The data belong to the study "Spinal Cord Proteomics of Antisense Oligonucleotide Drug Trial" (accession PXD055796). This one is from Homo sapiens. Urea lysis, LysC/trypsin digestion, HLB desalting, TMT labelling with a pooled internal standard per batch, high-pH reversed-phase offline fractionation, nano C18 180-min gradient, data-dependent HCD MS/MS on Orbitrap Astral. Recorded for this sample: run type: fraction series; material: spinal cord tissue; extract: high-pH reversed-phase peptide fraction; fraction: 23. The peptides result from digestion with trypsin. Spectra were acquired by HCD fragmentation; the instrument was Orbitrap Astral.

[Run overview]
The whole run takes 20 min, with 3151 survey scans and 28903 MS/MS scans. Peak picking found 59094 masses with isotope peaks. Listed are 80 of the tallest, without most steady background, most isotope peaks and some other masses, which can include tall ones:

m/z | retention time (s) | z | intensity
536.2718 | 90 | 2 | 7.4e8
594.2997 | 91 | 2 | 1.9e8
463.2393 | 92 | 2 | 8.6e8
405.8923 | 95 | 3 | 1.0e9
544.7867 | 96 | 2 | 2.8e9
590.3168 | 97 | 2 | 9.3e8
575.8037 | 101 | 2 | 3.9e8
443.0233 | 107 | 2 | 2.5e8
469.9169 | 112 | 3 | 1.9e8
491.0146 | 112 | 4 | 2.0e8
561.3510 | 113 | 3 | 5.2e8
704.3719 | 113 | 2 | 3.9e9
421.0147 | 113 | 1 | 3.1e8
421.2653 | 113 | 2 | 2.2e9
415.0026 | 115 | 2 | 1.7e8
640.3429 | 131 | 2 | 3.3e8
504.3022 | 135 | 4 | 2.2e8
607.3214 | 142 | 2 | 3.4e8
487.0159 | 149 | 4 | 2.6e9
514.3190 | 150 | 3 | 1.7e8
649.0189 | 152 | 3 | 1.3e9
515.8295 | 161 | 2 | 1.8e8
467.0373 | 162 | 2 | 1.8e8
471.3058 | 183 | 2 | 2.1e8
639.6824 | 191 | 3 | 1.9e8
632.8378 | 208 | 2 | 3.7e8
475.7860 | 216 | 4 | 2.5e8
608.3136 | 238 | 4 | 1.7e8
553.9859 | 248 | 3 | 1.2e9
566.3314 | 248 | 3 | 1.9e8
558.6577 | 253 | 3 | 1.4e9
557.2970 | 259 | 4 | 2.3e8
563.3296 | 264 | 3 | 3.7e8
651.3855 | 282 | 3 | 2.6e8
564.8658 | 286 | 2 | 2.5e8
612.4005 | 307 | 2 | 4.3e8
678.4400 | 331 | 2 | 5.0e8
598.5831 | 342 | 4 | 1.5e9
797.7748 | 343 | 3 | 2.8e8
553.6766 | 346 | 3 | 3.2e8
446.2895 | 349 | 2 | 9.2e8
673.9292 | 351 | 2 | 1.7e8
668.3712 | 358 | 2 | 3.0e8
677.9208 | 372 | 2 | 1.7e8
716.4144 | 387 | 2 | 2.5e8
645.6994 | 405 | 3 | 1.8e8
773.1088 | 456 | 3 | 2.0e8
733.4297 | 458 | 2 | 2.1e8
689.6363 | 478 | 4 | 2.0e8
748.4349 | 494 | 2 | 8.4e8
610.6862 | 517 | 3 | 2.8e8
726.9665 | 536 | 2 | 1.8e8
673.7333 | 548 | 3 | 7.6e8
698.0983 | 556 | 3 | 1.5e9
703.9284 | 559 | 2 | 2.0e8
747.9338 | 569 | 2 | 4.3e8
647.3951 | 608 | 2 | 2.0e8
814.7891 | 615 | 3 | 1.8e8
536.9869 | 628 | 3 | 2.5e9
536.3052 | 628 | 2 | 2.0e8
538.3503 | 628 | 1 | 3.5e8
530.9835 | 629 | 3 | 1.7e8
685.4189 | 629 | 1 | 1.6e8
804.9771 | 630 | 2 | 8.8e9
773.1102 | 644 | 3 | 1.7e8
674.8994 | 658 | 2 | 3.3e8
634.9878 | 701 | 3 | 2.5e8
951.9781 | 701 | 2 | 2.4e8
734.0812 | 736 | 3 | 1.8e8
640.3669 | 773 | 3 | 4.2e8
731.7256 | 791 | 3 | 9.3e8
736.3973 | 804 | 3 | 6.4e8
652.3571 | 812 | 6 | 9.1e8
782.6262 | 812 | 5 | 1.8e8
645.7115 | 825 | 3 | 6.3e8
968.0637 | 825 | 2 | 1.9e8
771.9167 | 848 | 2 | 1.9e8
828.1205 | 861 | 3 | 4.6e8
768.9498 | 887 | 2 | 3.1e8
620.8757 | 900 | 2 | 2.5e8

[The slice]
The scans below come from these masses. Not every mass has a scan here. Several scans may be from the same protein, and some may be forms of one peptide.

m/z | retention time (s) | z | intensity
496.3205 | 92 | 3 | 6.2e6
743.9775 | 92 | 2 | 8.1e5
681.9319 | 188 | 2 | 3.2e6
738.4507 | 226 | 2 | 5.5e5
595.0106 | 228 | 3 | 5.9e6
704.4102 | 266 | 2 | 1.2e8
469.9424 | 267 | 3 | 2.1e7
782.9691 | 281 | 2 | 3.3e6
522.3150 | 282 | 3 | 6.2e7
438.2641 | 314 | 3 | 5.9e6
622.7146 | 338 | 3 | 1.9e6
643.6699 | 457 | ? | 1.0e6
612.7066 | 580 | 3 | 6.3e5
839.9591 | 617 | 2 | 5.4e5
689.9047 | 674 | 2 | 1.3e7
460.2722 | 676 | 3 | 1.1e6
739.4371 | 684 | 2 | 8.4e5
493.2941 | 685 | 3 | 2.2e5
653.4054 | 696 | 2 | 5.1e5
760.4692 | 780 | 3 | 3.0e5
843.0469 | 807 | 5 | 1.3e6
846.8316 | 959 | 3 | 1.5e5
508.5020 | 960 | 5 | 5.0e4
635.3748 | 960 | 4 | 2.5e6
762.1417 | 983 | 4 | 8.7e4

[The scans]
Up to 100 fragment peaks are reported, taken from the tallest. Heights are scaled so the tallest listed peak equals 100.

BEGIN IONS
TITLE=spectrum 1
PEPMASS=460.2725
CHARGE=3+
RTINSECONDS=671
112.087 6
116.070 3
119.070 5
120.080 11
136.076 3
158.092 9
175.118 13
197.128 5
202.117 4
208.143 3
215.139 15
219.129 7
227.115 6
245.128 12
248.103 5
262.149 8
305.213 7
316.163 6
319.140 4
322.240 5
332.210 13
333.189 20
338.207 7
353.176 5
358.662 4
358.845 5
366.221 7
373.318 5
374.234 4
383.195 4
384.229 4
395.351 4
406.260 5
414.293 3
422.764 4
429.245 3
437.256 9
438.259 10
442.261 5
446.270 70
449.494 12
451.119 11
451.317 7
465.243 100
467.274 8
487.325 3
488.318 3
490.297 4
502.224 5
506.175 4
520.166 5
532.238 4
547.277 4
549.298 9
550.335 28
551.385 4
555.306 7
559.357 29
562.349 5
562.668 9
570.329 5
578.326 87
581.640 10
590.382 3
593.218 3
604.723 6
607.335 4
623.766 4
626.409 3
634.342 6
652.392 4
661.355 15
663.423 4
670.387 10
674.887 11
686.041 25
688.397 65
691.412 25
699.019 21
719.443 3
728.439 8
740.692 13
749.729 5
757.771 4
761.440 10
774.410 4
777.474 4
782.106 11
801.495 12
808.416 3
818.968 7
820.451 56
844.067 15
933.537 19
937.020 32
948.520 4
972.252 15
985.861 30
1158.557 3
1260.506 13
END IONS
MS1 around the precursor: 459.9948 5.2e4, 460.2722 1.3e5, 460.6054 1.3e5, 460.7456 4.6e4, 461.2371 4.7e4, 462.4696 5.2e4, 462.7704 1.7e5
Fragment ions:
175.118 y1 +R
262.149 y2 +S
333.189 y3 +A
446.270 y4 +L
559.357 y5 +I
688.397 y6 +E
465.243 b1 +(+304.21)-C(+57.02)
578.326 b2 +L
691.412 b3 +I
820.451 b4 +E
933.537 b5 +I
158.092 y1-17
245.128 y2-17
316.163 y3-17
429.245 y4-17
670.387 y6-18
437.256 a1
550.335 a2
663.423 a3
112.087 immonium R-17
305.213 cleaved tag
Candidate: (+304.21)-C(+57.02)LIEILASR [99%]

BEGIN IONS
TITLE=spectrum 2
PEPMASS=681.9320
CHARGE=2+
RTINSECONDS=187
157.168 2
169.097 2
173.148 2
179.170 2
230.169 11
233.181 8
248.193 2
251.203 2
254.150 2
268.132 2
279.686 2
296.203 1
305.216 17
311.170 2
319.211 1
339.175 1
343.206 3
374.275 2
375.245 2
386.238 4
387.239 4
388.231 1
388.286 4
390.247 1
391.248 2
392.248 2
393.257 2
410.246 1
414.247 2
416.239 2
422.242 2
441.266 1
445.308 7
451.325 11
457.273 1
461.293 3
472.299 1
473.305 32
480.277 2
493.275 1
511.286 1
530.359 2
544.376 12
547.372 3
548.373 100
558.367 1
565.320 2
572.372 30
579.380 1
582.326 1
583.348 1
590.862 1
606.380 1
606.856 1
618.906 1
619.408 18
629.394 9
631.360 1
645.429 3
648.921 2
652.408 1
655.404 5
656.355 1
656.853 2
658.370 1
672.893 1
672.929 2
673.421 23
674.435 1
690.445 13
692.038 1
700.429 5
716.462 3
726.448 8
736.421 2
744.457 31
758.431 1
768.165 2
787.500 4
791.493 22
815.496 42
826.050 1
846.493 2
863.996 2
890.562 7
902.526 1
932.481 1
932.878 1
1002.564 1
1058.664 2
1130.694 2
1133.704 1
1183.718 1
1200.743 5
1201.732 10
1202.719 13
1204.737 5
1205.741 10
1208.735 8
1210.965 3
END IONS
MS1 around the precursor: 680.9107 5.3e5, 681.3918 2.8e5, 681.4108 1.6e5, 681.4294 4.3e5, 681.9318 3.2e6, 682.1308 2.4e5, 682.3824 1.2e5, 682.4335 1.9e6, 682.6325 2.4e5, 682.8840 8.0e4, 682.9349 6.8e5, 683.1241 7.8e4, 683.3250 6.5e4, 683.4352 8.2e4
Fragment ions:
451.325 y1 +K(+304.21)
548.373 y2 +P
619.408 y3 +A
690.445 y4 +A
791.493 y5 +T
890.562 y6 +V
473.305 b2 +(+304.21)-PA
572.372 b3 +V
673.421 b4 +T
744.457 b5 +A
815.496 b6 +A
530.359 y2-18
472.299 y7-18^2
655.404 b4-18
726.448 b5-18
374.275 a1
445.308 a2
544.376 a3
645.429 a4
716.462 a5
787.500 a6
672.929 prec-18^2
169.097 internal AP
305.216 cleaved tag
Candidate: (+304.21)-PAVTAAPK(+304.21) [85%]; else none of these [15%]

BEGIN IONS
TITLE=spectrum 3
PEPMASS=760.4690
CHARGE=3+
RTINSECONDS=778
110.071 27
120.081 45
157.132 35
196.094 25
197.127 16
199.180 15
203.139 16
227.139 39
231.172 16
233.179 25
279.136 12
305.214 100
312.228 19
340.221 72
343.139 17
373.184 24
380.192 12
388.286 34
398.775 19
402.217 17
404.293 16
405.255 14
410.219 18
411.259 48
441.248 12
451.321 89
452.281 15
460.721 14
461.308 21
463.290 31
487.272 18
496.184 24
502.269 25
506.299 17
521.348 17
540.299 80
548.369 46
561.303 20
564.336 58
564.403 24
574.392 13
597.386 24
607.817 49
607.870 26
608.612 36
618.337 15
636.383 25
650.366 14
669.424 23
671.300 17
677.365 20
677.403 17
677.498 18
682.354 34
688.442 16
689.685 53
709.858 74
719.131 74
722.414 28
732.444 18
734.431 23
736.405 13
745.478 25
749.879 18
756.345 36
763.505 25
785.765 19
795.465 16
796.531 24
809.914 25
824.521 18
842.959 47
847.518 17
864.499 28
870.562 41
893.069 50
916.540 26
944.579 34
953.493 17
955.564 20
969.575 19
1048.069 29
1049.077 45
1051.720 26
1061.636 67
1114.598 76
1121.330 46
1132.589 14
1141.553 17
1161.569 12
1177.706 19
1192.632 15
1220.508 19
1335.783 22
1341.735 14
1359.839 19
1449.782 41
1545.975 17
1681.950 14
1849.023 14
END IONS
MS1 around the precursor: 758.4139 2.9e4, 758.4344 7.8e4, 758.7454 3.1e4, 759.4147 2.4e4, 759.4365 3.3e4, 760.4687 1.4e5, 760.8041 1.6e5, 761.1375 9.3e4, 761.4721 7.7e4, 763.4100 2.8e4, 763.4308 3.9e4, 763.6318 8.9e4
Fragment ions:
451.321 y1 +K(+304.21)
734.431 y4 +PAD
847.518 y5 +L
944.579 y6 +P
745.478 y8^2 +LK(+304.21)
870.562 y10^2 +HL
227.139 b2 +(+42.01)-AL
340.221 b3 +L
411.259 b4 +A
540.299 b5 +E
677.365 b6 +H
1545.975 b11
1359.839 y7-17
312.228 a3
380.192 internal EHL
796.531 internal HLLK(+304.21)
110.071 immonium H
305.214 cleaved tag
Candidate: (+42.01)-ALLAEHLLK(+304.21)PLPADK(+304.21) [99%]

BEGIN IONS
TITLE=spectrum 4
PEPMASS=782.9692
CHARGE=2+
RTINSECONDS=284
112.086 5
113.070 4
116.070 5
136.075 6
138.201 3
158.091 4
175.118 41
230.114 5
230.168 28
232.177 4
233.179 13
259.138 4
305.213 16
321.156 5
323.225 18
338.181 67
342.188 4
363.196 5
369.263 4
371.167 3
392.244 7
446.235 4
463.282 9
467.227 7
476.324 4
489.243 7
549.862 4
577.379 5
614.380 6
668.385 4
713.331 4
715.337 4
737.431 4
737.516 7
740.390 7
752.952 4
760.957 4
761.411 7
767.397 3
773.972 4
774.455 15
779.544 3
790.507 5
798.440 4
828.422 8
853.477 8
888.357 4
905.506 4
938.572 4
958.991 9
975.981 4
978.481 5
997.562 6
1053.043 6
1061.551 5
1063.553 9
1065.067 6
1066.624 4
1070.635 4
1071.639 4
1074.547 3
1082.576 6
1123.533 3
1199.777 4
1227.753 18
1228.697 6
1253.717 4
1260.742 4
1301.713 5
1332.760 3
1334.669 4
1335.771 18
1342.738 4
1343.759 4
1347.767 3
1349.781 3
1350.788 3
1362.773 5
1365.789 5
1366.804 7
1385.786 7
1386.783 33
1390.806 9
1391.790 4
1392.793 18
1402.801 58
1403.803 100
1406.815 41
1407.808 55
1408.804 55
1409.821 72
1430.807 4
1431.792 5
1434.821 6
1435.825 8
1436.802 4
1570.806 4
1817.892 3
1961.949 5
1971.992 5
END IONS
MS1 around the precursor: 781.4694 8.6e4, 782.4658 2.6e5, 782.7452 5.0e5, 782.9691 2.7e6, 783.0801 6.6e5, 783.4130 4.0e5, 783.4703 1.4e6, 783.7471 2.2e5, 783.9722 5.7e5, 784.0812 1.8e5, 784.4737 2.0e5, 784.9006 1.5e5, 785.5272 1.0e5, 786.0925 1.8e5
Fragment ions:
175.118 y1 +R
338.181 y2 +Y
467.227 y3 +E
715.337 y5 +TF
828.422 y6 +L
737.516 b1 +(+304.21)-K(+304.21)
549.862 b4^2 +LTF
1227.753 b5 +E
614.380 b5^2
1390.806 b6 +Y
158.091 y1-17
321.156 y2-17
774.455 prec-17^2
112.086 immonium R-17
136.075 immonium Y
305.213 cleaved tag
Candidate: (+304.21)-K(+304.21)LTFEYR [98%]

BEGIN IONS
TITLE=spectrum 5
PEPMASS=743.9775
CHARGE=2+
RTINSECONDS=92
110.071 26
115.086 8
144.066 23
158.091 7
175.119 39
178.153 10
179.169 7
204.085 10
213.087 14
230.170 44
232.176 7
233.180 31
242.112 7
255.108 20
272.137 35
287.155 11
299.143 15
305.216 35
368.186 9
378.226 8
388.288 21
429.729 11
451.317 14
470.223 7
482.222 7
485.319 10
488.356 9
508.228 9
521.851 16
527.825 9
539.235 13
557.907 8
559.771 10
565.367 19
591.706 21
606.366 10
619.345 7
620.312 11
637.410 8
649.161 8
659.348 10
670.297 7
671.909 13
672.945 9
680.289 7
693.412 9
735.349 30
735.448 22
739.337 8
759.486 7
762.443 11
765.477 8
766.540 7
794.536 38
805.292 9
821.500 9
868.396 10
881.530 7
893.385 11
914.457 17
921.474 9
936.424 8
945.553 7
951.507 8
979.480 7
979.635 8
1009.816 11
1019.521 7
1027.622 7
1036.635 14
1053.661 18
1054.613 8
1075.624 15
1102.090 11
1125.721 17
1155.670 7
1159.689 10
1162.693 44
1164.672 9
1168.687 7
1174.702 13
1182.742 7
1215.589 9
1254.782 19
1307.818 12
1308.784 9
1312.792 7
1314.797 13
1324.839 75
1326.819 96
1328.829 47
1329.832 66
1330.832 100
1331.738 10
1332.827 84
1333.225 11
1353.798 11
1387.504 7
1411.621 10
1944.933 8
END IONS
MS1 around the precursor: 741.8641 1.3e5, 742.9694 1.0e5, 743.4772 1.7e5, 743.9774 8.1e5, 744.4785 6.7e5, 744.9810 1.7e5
Fragment ions:
451.317 y1 +K(+304.21)
565.367 y3 +GG
693.412 y5 +GA
794.536 b2 +(+304.21)-K(+304.21)G
979.635 b5 +GAG
1036.635 b6 +G
766.540 a2
305.216 cleaved tag
Candidate: (+304.21)-K(+304.21)GGAGGK(+304.21) [90%]

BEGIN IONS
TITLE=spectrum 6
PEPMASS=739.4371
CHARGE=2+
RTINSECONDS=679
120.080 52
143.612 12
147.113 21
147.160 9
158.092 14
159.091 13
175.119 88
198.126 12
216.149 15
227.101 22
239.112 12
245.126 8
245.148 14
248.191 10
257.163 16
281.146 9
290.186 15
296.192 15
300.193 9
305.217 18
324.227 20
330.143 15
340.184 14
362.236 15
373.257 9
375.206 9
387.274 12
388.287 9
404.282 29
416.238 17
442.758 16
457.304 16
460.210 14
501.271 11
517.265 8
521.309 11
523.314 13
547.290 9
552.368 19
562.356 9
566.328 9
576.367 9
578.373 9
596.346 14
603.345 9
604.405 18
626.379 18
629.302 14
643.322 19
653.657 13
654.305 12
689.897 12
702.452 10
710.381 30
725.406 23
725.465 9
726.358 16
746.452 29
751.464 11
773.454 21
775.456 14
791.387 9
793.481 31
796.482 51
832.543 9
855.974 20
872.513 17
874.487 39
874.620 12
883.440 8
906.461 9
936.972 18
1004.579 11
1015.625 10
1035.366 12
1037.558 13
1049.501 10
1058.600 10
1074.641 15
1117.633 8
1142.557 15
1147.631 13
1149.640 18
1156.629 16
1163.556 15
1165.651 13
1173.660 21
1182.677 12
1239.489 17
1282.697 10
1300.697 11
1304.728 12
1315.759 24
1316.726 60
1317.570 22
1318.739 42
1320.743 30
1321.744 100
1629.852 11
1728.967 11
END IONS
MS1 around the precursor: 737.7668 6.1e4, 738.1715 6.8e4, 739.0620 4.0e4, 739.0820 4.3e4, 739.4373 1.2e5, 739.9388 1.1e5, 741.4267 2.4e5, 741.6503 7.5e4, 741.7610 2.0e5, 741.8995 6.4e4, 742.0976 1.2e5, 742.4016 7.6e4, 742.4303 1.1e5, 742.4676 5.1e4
Fragment ions:
175.119 y1 +R
517.265 y5
874.487 y8 +FPI
404.282 b1 +(+304.21)-V
604.405 b3 +TV
751.464 b4 +F
158.092 y1-17
330.143 y3-17
710.381 y7-17
120.080 immonium F
Candidate: (+304.21)-VTVFPIGIGDR [98%]

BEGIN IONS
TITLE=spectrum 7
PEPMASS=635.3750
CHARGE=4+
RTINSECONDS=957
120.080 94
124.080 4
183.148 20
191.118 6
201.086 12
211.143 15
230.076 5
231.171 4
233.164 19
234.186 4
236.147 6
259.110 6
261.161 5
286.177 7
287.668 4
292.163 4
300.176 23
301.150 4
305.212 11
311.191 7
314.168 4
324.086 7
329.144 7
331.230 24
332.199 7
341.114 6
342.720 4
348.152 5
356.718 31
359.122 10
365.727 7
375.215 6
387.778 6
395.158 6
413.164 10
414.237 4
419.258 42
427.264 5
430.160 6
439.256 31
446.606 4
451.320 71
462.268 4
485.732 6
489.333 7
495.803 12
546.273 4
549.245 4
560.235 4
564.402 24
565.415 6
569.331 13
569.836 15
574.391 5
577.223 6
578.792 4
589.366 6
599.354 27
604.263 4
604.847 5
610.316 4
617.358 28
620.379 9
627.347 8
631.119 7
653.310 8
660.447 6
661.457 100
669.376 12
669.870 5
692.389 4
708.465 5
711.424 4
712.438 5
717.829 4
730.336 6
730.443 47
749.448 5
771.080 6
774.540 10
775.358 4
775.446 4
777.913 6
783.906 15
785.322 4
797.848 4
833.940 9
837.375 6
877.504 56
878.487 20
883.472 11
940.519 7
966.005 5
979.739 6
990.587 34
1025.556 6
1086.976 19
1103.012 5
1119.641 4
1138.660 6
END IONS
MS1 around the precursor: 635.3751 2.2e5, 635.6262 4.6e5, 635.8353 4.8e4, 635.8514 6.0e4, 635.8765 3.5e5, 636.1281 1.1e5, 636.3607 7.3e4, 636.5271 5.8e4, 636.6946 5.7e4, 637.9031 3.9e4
Fragment ions:
451.320 y1 +K(+304.21)
564.402 y2 +L
661.457 y3 +P
331.230 y3^2
774.540 y4 +I
387.778 y4^2
419.258 b1 +(+304.21)-N
617.358 b3 +PT
730.443 b4 +L
877.504 b5 +F
990.587 b6 +I
599.354 b3-18
712.438 b4-18
1119.641 b7-18
589.366 a3
631.119 prec-17^4
183.148 internal IP-28
201.086 internal AE
211.143 internal IP
230.076 internal ND
233.164 internal LF-28
261.161 internal LF
314.168 internal DVV
329.144 internal NDV
332.199 internal IFA
348.152 internal FAE
359.122 internal END
430.160 internal AEND
120.080 immonium F
305.212 cleaved tag
Candidate: (+304.21)-NPTLFIFAENDVVIPLK(+304.21) [99%]

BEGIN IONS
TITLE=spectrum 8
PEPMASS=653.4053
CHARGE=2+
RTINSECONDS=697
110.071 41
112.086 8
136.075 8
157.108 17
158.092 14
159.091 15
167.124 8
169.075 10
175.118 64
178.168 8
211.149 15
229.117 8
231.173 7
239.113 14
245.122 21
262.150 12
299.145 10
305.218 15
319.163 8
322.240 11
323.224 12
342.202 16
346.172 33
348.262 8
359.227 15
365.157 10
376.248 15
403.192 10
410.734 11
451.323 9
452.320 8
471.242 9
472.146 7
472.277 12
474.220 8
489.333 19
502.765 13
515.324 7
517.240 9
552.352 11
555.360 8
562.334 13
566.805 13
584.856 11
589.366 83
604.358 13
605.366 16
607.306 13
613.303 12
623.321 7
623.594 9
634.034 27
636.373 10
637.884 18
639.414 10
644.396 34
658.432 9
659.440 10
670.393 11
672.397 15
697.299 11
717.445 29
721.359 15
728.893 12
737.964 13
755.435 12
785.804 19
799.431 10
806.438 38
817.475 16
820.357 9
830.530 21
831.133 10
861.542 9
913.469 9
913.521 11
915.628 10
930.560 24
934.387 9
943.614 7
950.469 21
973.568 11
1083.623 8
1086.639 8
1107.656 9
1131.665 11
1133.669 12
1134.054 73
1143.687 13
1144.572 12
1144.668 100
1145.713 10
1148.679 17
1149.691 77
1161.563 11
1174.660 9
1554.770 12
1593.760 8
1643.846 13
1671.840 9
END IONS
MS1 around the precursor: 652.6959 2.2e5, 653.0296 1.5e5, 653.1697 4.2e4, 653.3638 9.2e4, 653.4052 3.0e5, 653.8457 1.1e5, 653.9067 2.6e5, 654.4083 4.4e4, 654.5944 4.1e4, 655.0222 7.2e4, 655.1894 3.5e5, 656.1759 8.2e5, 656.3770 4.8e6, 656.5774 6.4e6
Fragment ions:
175.118 y1 +R
262.150 y2 +S
589.366 y5 +IIT
817.475 y7 +LD
930.560 y8 +I
376.248 b1 +(+304.21)-A
489.333 b2 +I
717.445 b4 +LD
830.530 b5 +I
943.614 b6 +I
157.108 y1-18
158.092 y1-17
245.122 y2-17
346.172 y3-17
913.521 y8-17
644.396 prec-18^2
342.202 internal ILD
112.086 immonium R-17
Candidate: (+304.21)-AILDIITSR [99%]

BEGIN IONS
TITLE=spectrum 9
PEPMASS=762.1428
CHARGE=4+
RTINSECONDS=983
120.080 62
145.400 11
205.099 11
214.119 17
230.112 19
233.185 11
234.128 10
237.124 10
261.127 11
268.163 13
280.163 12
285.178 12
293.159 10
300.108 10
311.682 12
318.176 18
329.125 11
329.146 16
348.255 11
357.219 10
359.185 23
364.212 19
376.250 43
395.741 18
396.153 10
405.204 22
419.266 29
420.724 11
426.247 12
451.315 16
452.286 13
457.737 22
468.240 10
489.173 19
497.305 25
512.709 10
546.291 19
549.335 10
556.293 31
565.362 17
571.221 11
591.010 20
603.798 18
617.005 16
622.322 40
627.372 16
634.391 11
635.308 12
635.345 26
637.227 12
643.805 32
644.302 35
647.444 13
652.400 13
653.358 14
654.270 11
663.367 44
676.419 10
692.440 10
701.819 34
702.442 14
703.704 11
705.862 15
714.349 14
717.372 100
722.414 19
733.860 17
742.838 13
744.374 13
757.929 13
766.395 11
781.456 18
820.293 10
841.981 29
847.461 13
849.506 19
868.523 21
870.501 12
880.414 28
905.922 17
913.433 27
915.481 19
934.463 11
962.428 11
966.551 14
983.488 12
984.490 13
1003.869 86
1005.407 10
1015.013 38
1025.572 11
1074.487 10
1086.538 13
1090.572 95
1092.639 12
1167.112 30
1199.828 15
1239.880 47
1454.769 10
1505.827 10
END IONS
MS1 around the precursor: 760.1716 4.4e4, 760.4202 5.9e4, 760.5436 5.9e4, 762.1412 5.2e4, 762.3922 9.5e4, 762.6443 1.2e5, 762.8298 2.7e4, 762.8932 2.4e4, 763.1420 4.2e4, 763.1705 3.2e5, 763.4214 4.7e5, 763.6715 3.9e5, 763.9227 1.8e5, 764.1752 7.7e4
Fragment ions:
717.372 y6
359.185 y6^2
1090.572 y9 +PYL
419.266 b1 +(+304.21)-N
653.358 b3 +FS
1074.487 b6 +NFC(+57.02)
635.345 b3-18
120.080 immonium F
Candidate: (+304.21)-NFSNFC(+57.02)NVDVVEILPYLPC(+57.02)LTAR [60%]; else none of these [40%]

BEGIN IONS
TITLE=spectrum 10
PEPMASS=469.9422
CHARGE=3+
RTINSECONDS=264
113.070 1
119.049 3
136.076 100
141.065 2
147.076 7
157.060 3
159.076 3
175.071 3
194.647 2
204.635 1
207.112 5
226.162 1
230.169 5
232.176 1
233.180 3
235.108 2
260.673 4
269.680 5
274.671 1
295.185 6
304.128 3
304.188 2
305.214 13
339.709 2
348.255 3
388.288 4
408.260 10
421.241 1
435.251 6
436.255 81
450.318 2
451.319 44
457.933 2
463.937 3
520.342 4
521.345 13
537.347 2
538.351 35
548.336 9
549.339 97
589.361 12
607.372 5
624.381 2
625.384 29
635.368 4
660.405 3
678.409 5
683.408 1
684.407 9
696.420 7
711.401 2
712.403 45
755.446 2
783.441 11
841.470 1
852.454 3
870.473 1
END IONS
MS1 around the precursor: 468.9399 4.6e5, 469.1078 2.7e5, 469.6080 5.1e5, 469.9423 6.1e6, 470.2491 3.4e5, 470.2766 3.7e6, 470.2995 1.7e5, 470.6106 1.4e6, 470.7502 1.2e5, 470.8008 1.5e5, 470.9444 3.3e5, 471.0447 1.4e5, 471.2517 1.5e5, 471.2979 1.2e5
Fragment ions:
451.319 y1 +K(+304.21)
226.162 y1^2
538.351 y2 +S
269.680 y2^2
625.384 y3 +S
696.420 y4 +A
436.255 b1 +(+304.21)-M
549.339 b2 +I
712.403 b3 +Y
783.441 b4 +A
870.473 b5 +S
520.342 y2-18
260.673 y2-18^2
607.372 y3-18
304.188 y3-18^2
678.409 y4-18
339.709 y4-18^2
841.470 y5-18
421.241 y5-18^2
852.454 b5-18
408.260 a1
521.345 a2
684.407 a3
755.446 a4
463.937 prec-18^3
141.065 internal AS-18
147.076 internal SS-28
157.060 internal SS-18
159.076 internal AS
175.071 internal SS
207.112 internal YA-28
235.108 internal YA
136.076 immonium Y
305.214 cleaved tag
Candidate: (+304.21)-MIYASSK(+304.21) [99%]

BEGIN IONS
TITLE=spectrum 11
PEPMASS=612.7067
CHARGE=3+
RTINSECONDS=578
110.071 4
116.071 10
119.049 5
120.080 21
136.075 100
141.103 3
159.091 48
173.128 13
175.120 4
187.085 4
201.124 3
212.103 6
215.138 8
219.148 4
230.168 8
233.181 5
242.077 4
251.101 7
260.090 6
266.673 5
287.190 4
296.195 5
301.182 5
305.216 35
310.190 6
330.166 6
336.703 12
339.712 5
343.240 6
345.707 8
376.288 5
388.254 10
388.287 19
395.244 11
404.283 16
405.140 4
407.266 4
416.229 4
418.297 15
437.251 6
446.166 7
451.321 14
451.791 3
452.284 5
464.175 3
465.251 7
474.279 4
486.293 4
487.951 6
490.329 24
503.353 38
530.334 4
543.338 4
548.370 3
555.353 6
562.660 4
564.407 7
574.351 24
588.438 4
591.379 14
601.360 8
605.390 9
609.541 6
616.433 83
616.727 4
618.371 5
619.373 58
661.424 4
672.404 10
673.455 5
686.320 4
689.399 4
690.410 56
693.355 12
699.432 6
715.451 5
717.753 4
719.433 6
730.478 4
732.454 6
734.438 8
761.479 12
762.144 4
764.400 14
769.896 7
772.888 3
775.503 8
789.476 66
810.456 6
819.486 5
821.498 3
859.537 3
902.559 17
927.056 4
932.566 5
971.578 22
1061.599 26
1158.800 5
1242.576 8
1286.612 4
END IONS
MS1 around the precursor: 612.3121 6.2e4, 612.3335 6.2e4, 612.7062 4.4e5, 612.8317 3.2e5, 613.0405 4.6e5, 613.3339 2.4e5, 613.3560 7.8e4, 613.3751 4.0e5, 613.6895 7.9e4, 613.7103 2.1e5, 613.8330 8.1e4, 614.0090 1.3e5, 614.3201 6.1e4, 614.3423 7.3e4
Fragment ions:
116.071 y1 +P
548.370 y2 +K(+304.21)
605.390 y3 +G
734.438 y4 +E
418.297 b1 +(+304.21)-L
619.373 b4 +GGS
690.410 b5 +A
789.476 b6 +V
902.559 b7 +I
601.360 b4-18
672.404 b5-18
971.578 b8-18
591.379 a4
761.479 a6
330.166 internal SLE
732.454 internal LEGK(+304.21)
305.216 cleaved tag
Candidate: (+304.21)-LGGSAVISLEGK(+304.21)P [99%]

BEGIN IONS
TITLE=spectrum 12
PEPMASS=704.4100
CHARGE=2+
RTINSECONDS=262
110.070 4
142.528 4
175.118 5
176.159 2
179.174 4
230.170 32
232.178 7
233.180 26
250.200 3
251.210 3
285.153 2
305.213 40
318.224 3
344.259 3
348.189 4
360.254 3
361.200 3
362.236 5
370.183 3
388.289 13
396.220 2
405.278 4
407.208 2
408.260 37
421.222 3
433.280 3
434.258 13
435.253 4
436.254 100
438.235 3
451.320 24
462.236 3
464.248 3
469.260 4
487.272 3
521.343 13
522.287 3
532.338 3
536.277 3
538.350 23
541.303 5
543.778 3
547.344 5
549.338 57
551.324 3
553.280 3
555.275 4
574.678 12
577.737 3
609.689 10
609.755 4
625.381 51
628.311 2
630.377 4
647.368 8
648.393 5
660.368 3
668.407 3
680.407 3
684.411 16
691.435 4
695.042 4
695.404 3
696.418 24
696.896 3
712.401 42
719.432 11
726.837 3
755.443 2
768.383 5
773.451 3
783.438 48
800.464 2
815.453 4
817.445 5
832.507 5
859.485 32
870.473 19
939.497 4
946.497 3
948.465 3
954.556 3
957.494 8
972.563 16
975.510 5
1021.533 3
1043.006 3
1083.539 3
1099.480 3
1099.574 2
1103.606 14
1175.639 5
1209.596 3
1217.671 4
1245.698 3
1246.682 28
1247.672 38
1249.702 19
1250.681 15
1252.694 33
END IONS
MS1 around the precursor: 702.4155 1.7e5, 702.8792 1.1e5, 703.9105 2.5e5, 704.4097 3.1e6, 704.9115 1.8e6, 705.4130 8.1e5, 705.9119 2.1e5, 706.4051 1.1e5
Same neutral mass as scan 10, at another charge and at about the same time. Shared peaks include scan 10's b2, b3, b4, b5, y1, y2, y3 and y4.
Fragment ions:
451.320 y1 +K(+304.21)
538.350 y2 +S
625.381 y3 +S
696.418 y4 +A
859.485 y5 +Y
972.563 y6 +I
436.254 b1 +(+304.21)-M
549.338 b2 +I
712.401 b3 +Y
783.438 b4 +A
870.473 b5 +S
957.494 b6 +S
954.556 y6-18
939.497 b6-18
408.260 a1
521.343 a2
684.411 a3
755.443 a4
695.404 prec-18^2
348.189 internal IYA
305.213 cleaved tag
Candidate: (+304.21)-MIYASSK(+304.21) [99%]

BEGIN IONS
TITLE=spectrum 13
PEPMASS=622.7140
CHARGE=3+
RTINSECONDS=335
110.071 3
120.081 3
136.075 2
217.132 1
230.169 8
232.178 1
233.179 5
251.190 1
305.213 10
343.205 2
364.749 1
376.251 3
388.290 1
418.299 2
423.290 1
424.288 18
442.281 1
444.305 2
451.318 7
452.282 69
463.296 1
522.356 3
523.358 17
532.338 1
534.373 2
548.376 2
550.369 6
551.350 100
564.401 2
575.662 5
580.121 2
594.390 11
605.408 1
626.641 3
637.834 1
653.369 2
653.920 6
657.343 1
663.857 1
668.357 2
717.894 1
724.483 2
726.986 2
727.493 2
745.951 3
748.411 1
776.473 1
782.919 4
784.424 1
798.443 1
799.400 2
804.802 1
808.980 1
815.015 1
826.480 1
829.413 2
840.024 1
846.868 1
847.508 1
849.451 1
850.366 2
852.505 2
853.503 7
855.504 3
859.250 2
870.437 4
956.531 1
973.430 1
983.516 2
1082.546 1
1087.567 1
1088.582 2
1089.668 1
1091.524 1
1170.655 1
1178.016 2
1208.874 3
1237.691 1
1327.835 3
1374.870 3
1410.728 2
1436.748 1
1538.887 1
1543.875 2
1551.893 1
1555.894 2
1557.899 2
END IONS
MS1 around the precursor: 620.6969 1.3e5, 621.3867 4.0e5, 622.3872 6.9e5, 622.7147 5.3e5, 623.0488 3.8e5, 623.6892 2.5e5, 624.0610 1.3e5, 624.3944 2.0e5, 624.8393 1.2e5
Fragment ions:
451.318 y1 +K(+304.21)
534.373 y4^2 +ALK(+304.21)
1327.835 y6 +EM
745.951 y7^2 +Y
376.251 b1 +(+304.21)-A
668.357 b3 +YE
799.400 b4 +M
870.437 b5 +A
983.516 b6 +L
136.075 immonium Y
305.213 cleaved tag
Candidate: (+304.21)-AYEMALK(+304.21)K(+304.21) [90%]

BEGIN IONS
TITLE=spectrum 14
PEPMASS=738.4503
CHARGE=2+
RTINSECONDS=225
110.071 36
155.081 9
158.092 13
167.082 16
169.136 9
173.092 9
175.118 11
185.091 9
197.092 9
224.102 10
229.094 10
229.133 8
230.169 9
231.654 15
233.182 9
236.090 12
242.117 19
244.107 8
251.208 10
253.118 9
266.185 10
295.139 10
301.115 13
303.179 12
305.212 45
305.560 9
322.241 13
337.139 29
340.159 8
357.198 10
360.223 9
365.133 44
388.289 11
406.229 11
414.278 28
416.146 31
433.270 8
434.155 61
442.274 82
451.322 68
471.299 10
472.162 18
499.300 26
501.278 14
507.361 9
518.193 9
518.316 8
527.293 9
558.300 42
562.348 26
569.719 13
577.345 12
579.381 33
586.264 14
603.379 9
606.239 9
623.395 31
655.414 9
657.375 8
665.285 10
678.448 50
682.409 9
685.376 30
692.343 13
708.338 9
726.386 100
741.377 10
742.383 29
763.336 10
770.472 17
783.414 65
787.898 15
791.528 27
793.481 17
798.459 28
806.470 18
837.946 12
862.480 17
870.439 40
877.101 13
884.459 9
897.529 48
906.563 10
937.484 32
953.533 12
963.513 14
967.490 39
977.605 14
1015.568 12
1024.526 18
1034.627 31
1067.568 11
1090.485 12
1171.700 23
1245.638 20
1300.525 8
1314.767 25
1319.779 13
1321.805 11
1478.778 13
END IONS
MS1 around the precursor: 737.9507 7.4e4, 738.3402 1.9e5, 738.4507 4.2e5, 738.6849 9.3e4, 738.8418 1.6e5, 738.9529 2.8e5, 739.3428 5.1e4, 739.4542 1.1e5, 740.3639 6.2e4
Fragment ions:
451.322 y1 +K(+304.21)
579.381 y2 +Q
678.448 y3 +V
791.528 y4 +I
977.605 y5 +W
1034.627 y6 +G
442.274 b1 +(+304.21)-H
499.300 b2 +G
685.376 b3 +W
798.459 b4 +I
897.529 b5 +V
562.348 y2-17
414.278 a1
471.299 a2
657.375 a3
110.071 immonium H
305.212 cleaved tag
Candidate: (+304.21)-HGWIVQK(+304.21) [99%]

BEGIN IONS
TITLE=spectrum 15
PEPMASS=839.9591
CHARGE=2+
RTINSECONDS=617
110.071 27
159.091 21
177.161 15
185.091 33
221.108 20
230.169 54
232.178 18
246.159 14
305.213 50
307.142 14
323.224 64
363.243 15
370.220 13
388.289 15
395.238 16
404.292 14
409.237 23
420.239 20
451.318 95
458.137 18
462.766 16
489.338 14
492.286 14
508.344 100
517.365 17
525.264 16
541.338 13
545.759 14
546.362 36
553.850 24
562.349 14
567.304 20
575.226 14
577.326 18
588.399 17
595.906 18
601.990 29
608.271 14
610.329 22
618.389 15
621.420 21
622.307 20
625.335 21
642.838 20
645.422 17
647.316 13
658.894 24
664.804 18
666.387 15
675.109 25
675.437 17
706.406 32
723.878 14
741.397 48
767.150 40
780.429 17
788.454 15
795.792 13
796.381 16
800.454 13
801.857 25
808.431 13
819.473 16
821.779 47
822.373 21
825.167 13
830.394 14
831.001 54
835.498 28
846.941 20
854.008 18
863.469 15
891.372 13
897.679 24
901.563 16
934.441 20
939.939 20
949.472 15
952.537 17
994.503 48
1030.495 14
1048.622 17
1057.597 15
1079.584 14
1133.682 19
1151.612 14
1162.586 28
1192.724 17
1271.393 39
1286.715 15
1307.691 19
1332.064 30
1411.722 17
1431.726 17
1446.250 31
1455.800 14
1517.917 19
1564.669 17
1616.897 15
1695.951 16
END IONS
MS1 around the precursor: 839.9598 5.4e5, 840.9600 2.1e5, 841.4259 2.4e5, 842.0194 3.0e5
Fragment ions:
451.318 y1 +K(+304.21)
508.344 y2 +G
621.420 y3 +L
420.239 b1 +(+304.21)-D
567.304 b2 +F
666.387 b3 +V
780.429 b4 +N
835.498 y5-64
305.213 cleaved tag
Candidate: (+304.21)-DFVNM(+15.99)MLGK(+304.21) [70%]; else (+304.21)-DFVNMM(+15.99)LGK(+304.21) [20%]
These differ only in where the modification sits.

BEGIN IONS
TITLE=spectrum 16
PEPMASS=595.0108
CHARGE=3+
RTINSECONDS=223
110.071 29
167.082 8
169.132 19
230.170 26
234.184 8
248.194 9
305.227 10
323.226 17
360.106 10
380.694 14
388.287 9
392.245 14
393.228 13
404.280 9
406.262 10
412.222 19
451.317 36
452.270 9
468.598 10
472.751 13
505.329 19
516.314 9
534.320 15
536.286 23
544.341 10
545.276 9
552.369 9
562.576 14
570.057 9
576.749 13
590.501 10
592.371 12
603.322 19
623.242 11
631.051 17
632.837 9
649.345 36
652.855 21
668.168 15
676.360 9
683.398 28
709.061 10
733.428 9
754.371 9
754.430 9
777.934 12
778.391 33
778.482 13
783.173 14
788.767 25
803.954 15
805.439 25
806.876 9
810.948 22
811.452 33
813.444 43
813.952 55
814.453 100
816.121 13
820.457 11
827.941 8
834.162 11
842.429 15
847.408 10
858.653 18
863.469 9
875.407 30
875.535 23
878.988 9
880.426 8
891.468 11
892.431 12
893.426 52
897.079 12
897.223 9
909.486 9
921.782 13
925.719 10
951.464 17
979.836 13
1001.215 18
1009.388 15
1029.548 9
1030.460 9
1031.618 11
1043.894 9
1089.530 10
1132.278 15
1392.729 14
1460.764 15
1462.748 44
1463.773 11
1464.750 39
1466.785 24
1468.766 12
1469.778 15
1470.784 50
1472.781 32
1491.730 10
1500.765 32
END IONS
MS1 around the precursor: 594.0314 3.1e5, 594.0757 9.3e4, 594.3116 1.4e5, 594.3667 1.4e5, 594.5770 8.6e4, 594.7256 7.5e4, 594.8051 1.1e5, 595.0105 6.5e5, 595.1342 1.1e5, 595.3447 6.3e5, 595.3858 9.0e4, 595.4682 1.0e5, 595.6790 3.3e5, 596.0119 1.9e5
Fragment ions:
451.317 y1 +K(+304.21)
778.482 y4 +PMV
875.535 y5 +P
1031.618 y6 +R
516.314 y6^2
392.245 b1 +(+304.21)-S
505.329 b2 +L
592.371 b3 +S
891.468 b5-17
Candidate: (+304.21)-SLSC(+57.02)RPPMVK(+304.21) [90%]

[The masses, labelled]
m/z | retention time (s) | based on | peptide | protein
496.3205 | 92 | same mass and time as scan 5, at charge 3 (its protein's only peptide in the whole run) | (+304.21)-K(+304.21)GGAGGK(+304.21) | PDCD4 (rests on one peptide)
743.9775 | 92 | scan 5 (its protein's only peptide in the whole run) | (+304.21)-K(+304.21)GGAGGK(+304.21) | PDCD4 (rests on one peptide)
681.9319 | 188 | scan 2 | (+304.21)-PAVTAAPK(+304.21) | -
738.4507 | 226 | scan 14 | (+304.21)-HGWIVQK(+304.21) | GLTP
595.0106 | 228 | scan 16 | (+304.21)-SLSC(+57.02)RPPMVK(+304.21) | VWF
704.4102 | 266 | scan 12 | (+304.21)-MIYASSK(+304.21) | CFL1 (or a close relative)
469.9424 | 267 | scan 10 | (+304.21)-MIYASSK(+304.21) | CFL1 (or a close relative)
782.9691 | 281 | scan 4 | (+304.21)-K(+304.21)LTFEYR | PTPA
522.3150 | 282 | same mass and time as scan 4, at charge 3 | (+304.21)-K(+304.21)LTFEYR | PTPA
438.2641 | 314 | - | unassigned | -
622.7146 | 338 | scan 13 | (+304.21)-AYEMALK(+304.21)K(+304.21) | GLTP
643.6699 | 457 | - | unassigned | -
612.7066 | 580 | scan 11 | (+304.21)-LGGSAVISLEGK(+304.21)P | CFL1
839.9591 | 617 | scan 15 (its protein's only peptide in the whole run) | (+304.21)-DFVNM(+15.99)MLGK(+304.21) (site uncertain) | AIF1L (rests on one peptide)
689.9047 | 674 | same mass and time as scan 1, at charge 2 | (+304.21)-C(+57.02)LIEILASR | ANXA6 (or a close relative)
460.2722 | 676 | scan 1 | (+304.21)-C(+57.02)LIEILASR | ANXA6 (or a close relative)
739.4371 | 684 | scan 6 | (+304.21)-VTVFPIGIGDR | VWF
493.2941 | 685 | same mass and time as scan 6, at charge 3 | (+304.21)-VTVFPIGIGDR | VWF
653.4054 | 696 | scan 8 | (+304.21)-AILDIITSR | ANXA6
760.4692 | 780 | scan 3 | (+42.01)-ALLAEHLLK(+304.21)PLPADK(+304.21) | GLTP
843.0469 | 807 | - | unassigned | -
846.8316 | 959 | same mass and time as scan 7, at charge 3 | (+304.21)-NPTLFIFAENDVVIPLK(+304.21) | CMBL
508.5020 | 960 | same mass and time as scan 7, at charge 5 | (+304.21)-NPTLFIFAENDVVIPLK(+304.21) | CMBL
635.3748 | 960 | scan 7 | (+304.21)-NPTLFIFAENDVVIPLK(+304.21) | CMBL
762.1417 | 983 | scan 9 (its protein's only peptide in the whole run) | (+304.21)-NFSNFC(+57.02)NVDVVEILPYLPC(+57.02)LTAR (uncertain) | MAVS, if the peptide is right (rests on one peptide)

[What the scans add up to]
- Scans 1 and 8: 2 peptides of Annexin A6 (ANXA6, P08133). These scans cover residues 42-50 and 114-122 of its 673 residues. 1 of the peptides could also come from a close relative.
- Scans 3, 13 and 14: 3 peptides of Glycolipid transfer protein (GLTP, Q9NZD2). These scans cover residues 2-16, 131-138 and 140-146 of its 209 residues.
- Scans 6 and 16: 2 peptides of von Willebrand factor (VWF, P04275). These scans cover residues 764-773 and 1820-1830 of its 2813 residues.
- Scans 10, 11 and 12: 2 peptides of Cofilin-1 (CFL1, P23528). These scans cover residues 115-121 and 153-165 of its 166 residues. 1 of the peptides could also come from a close relative.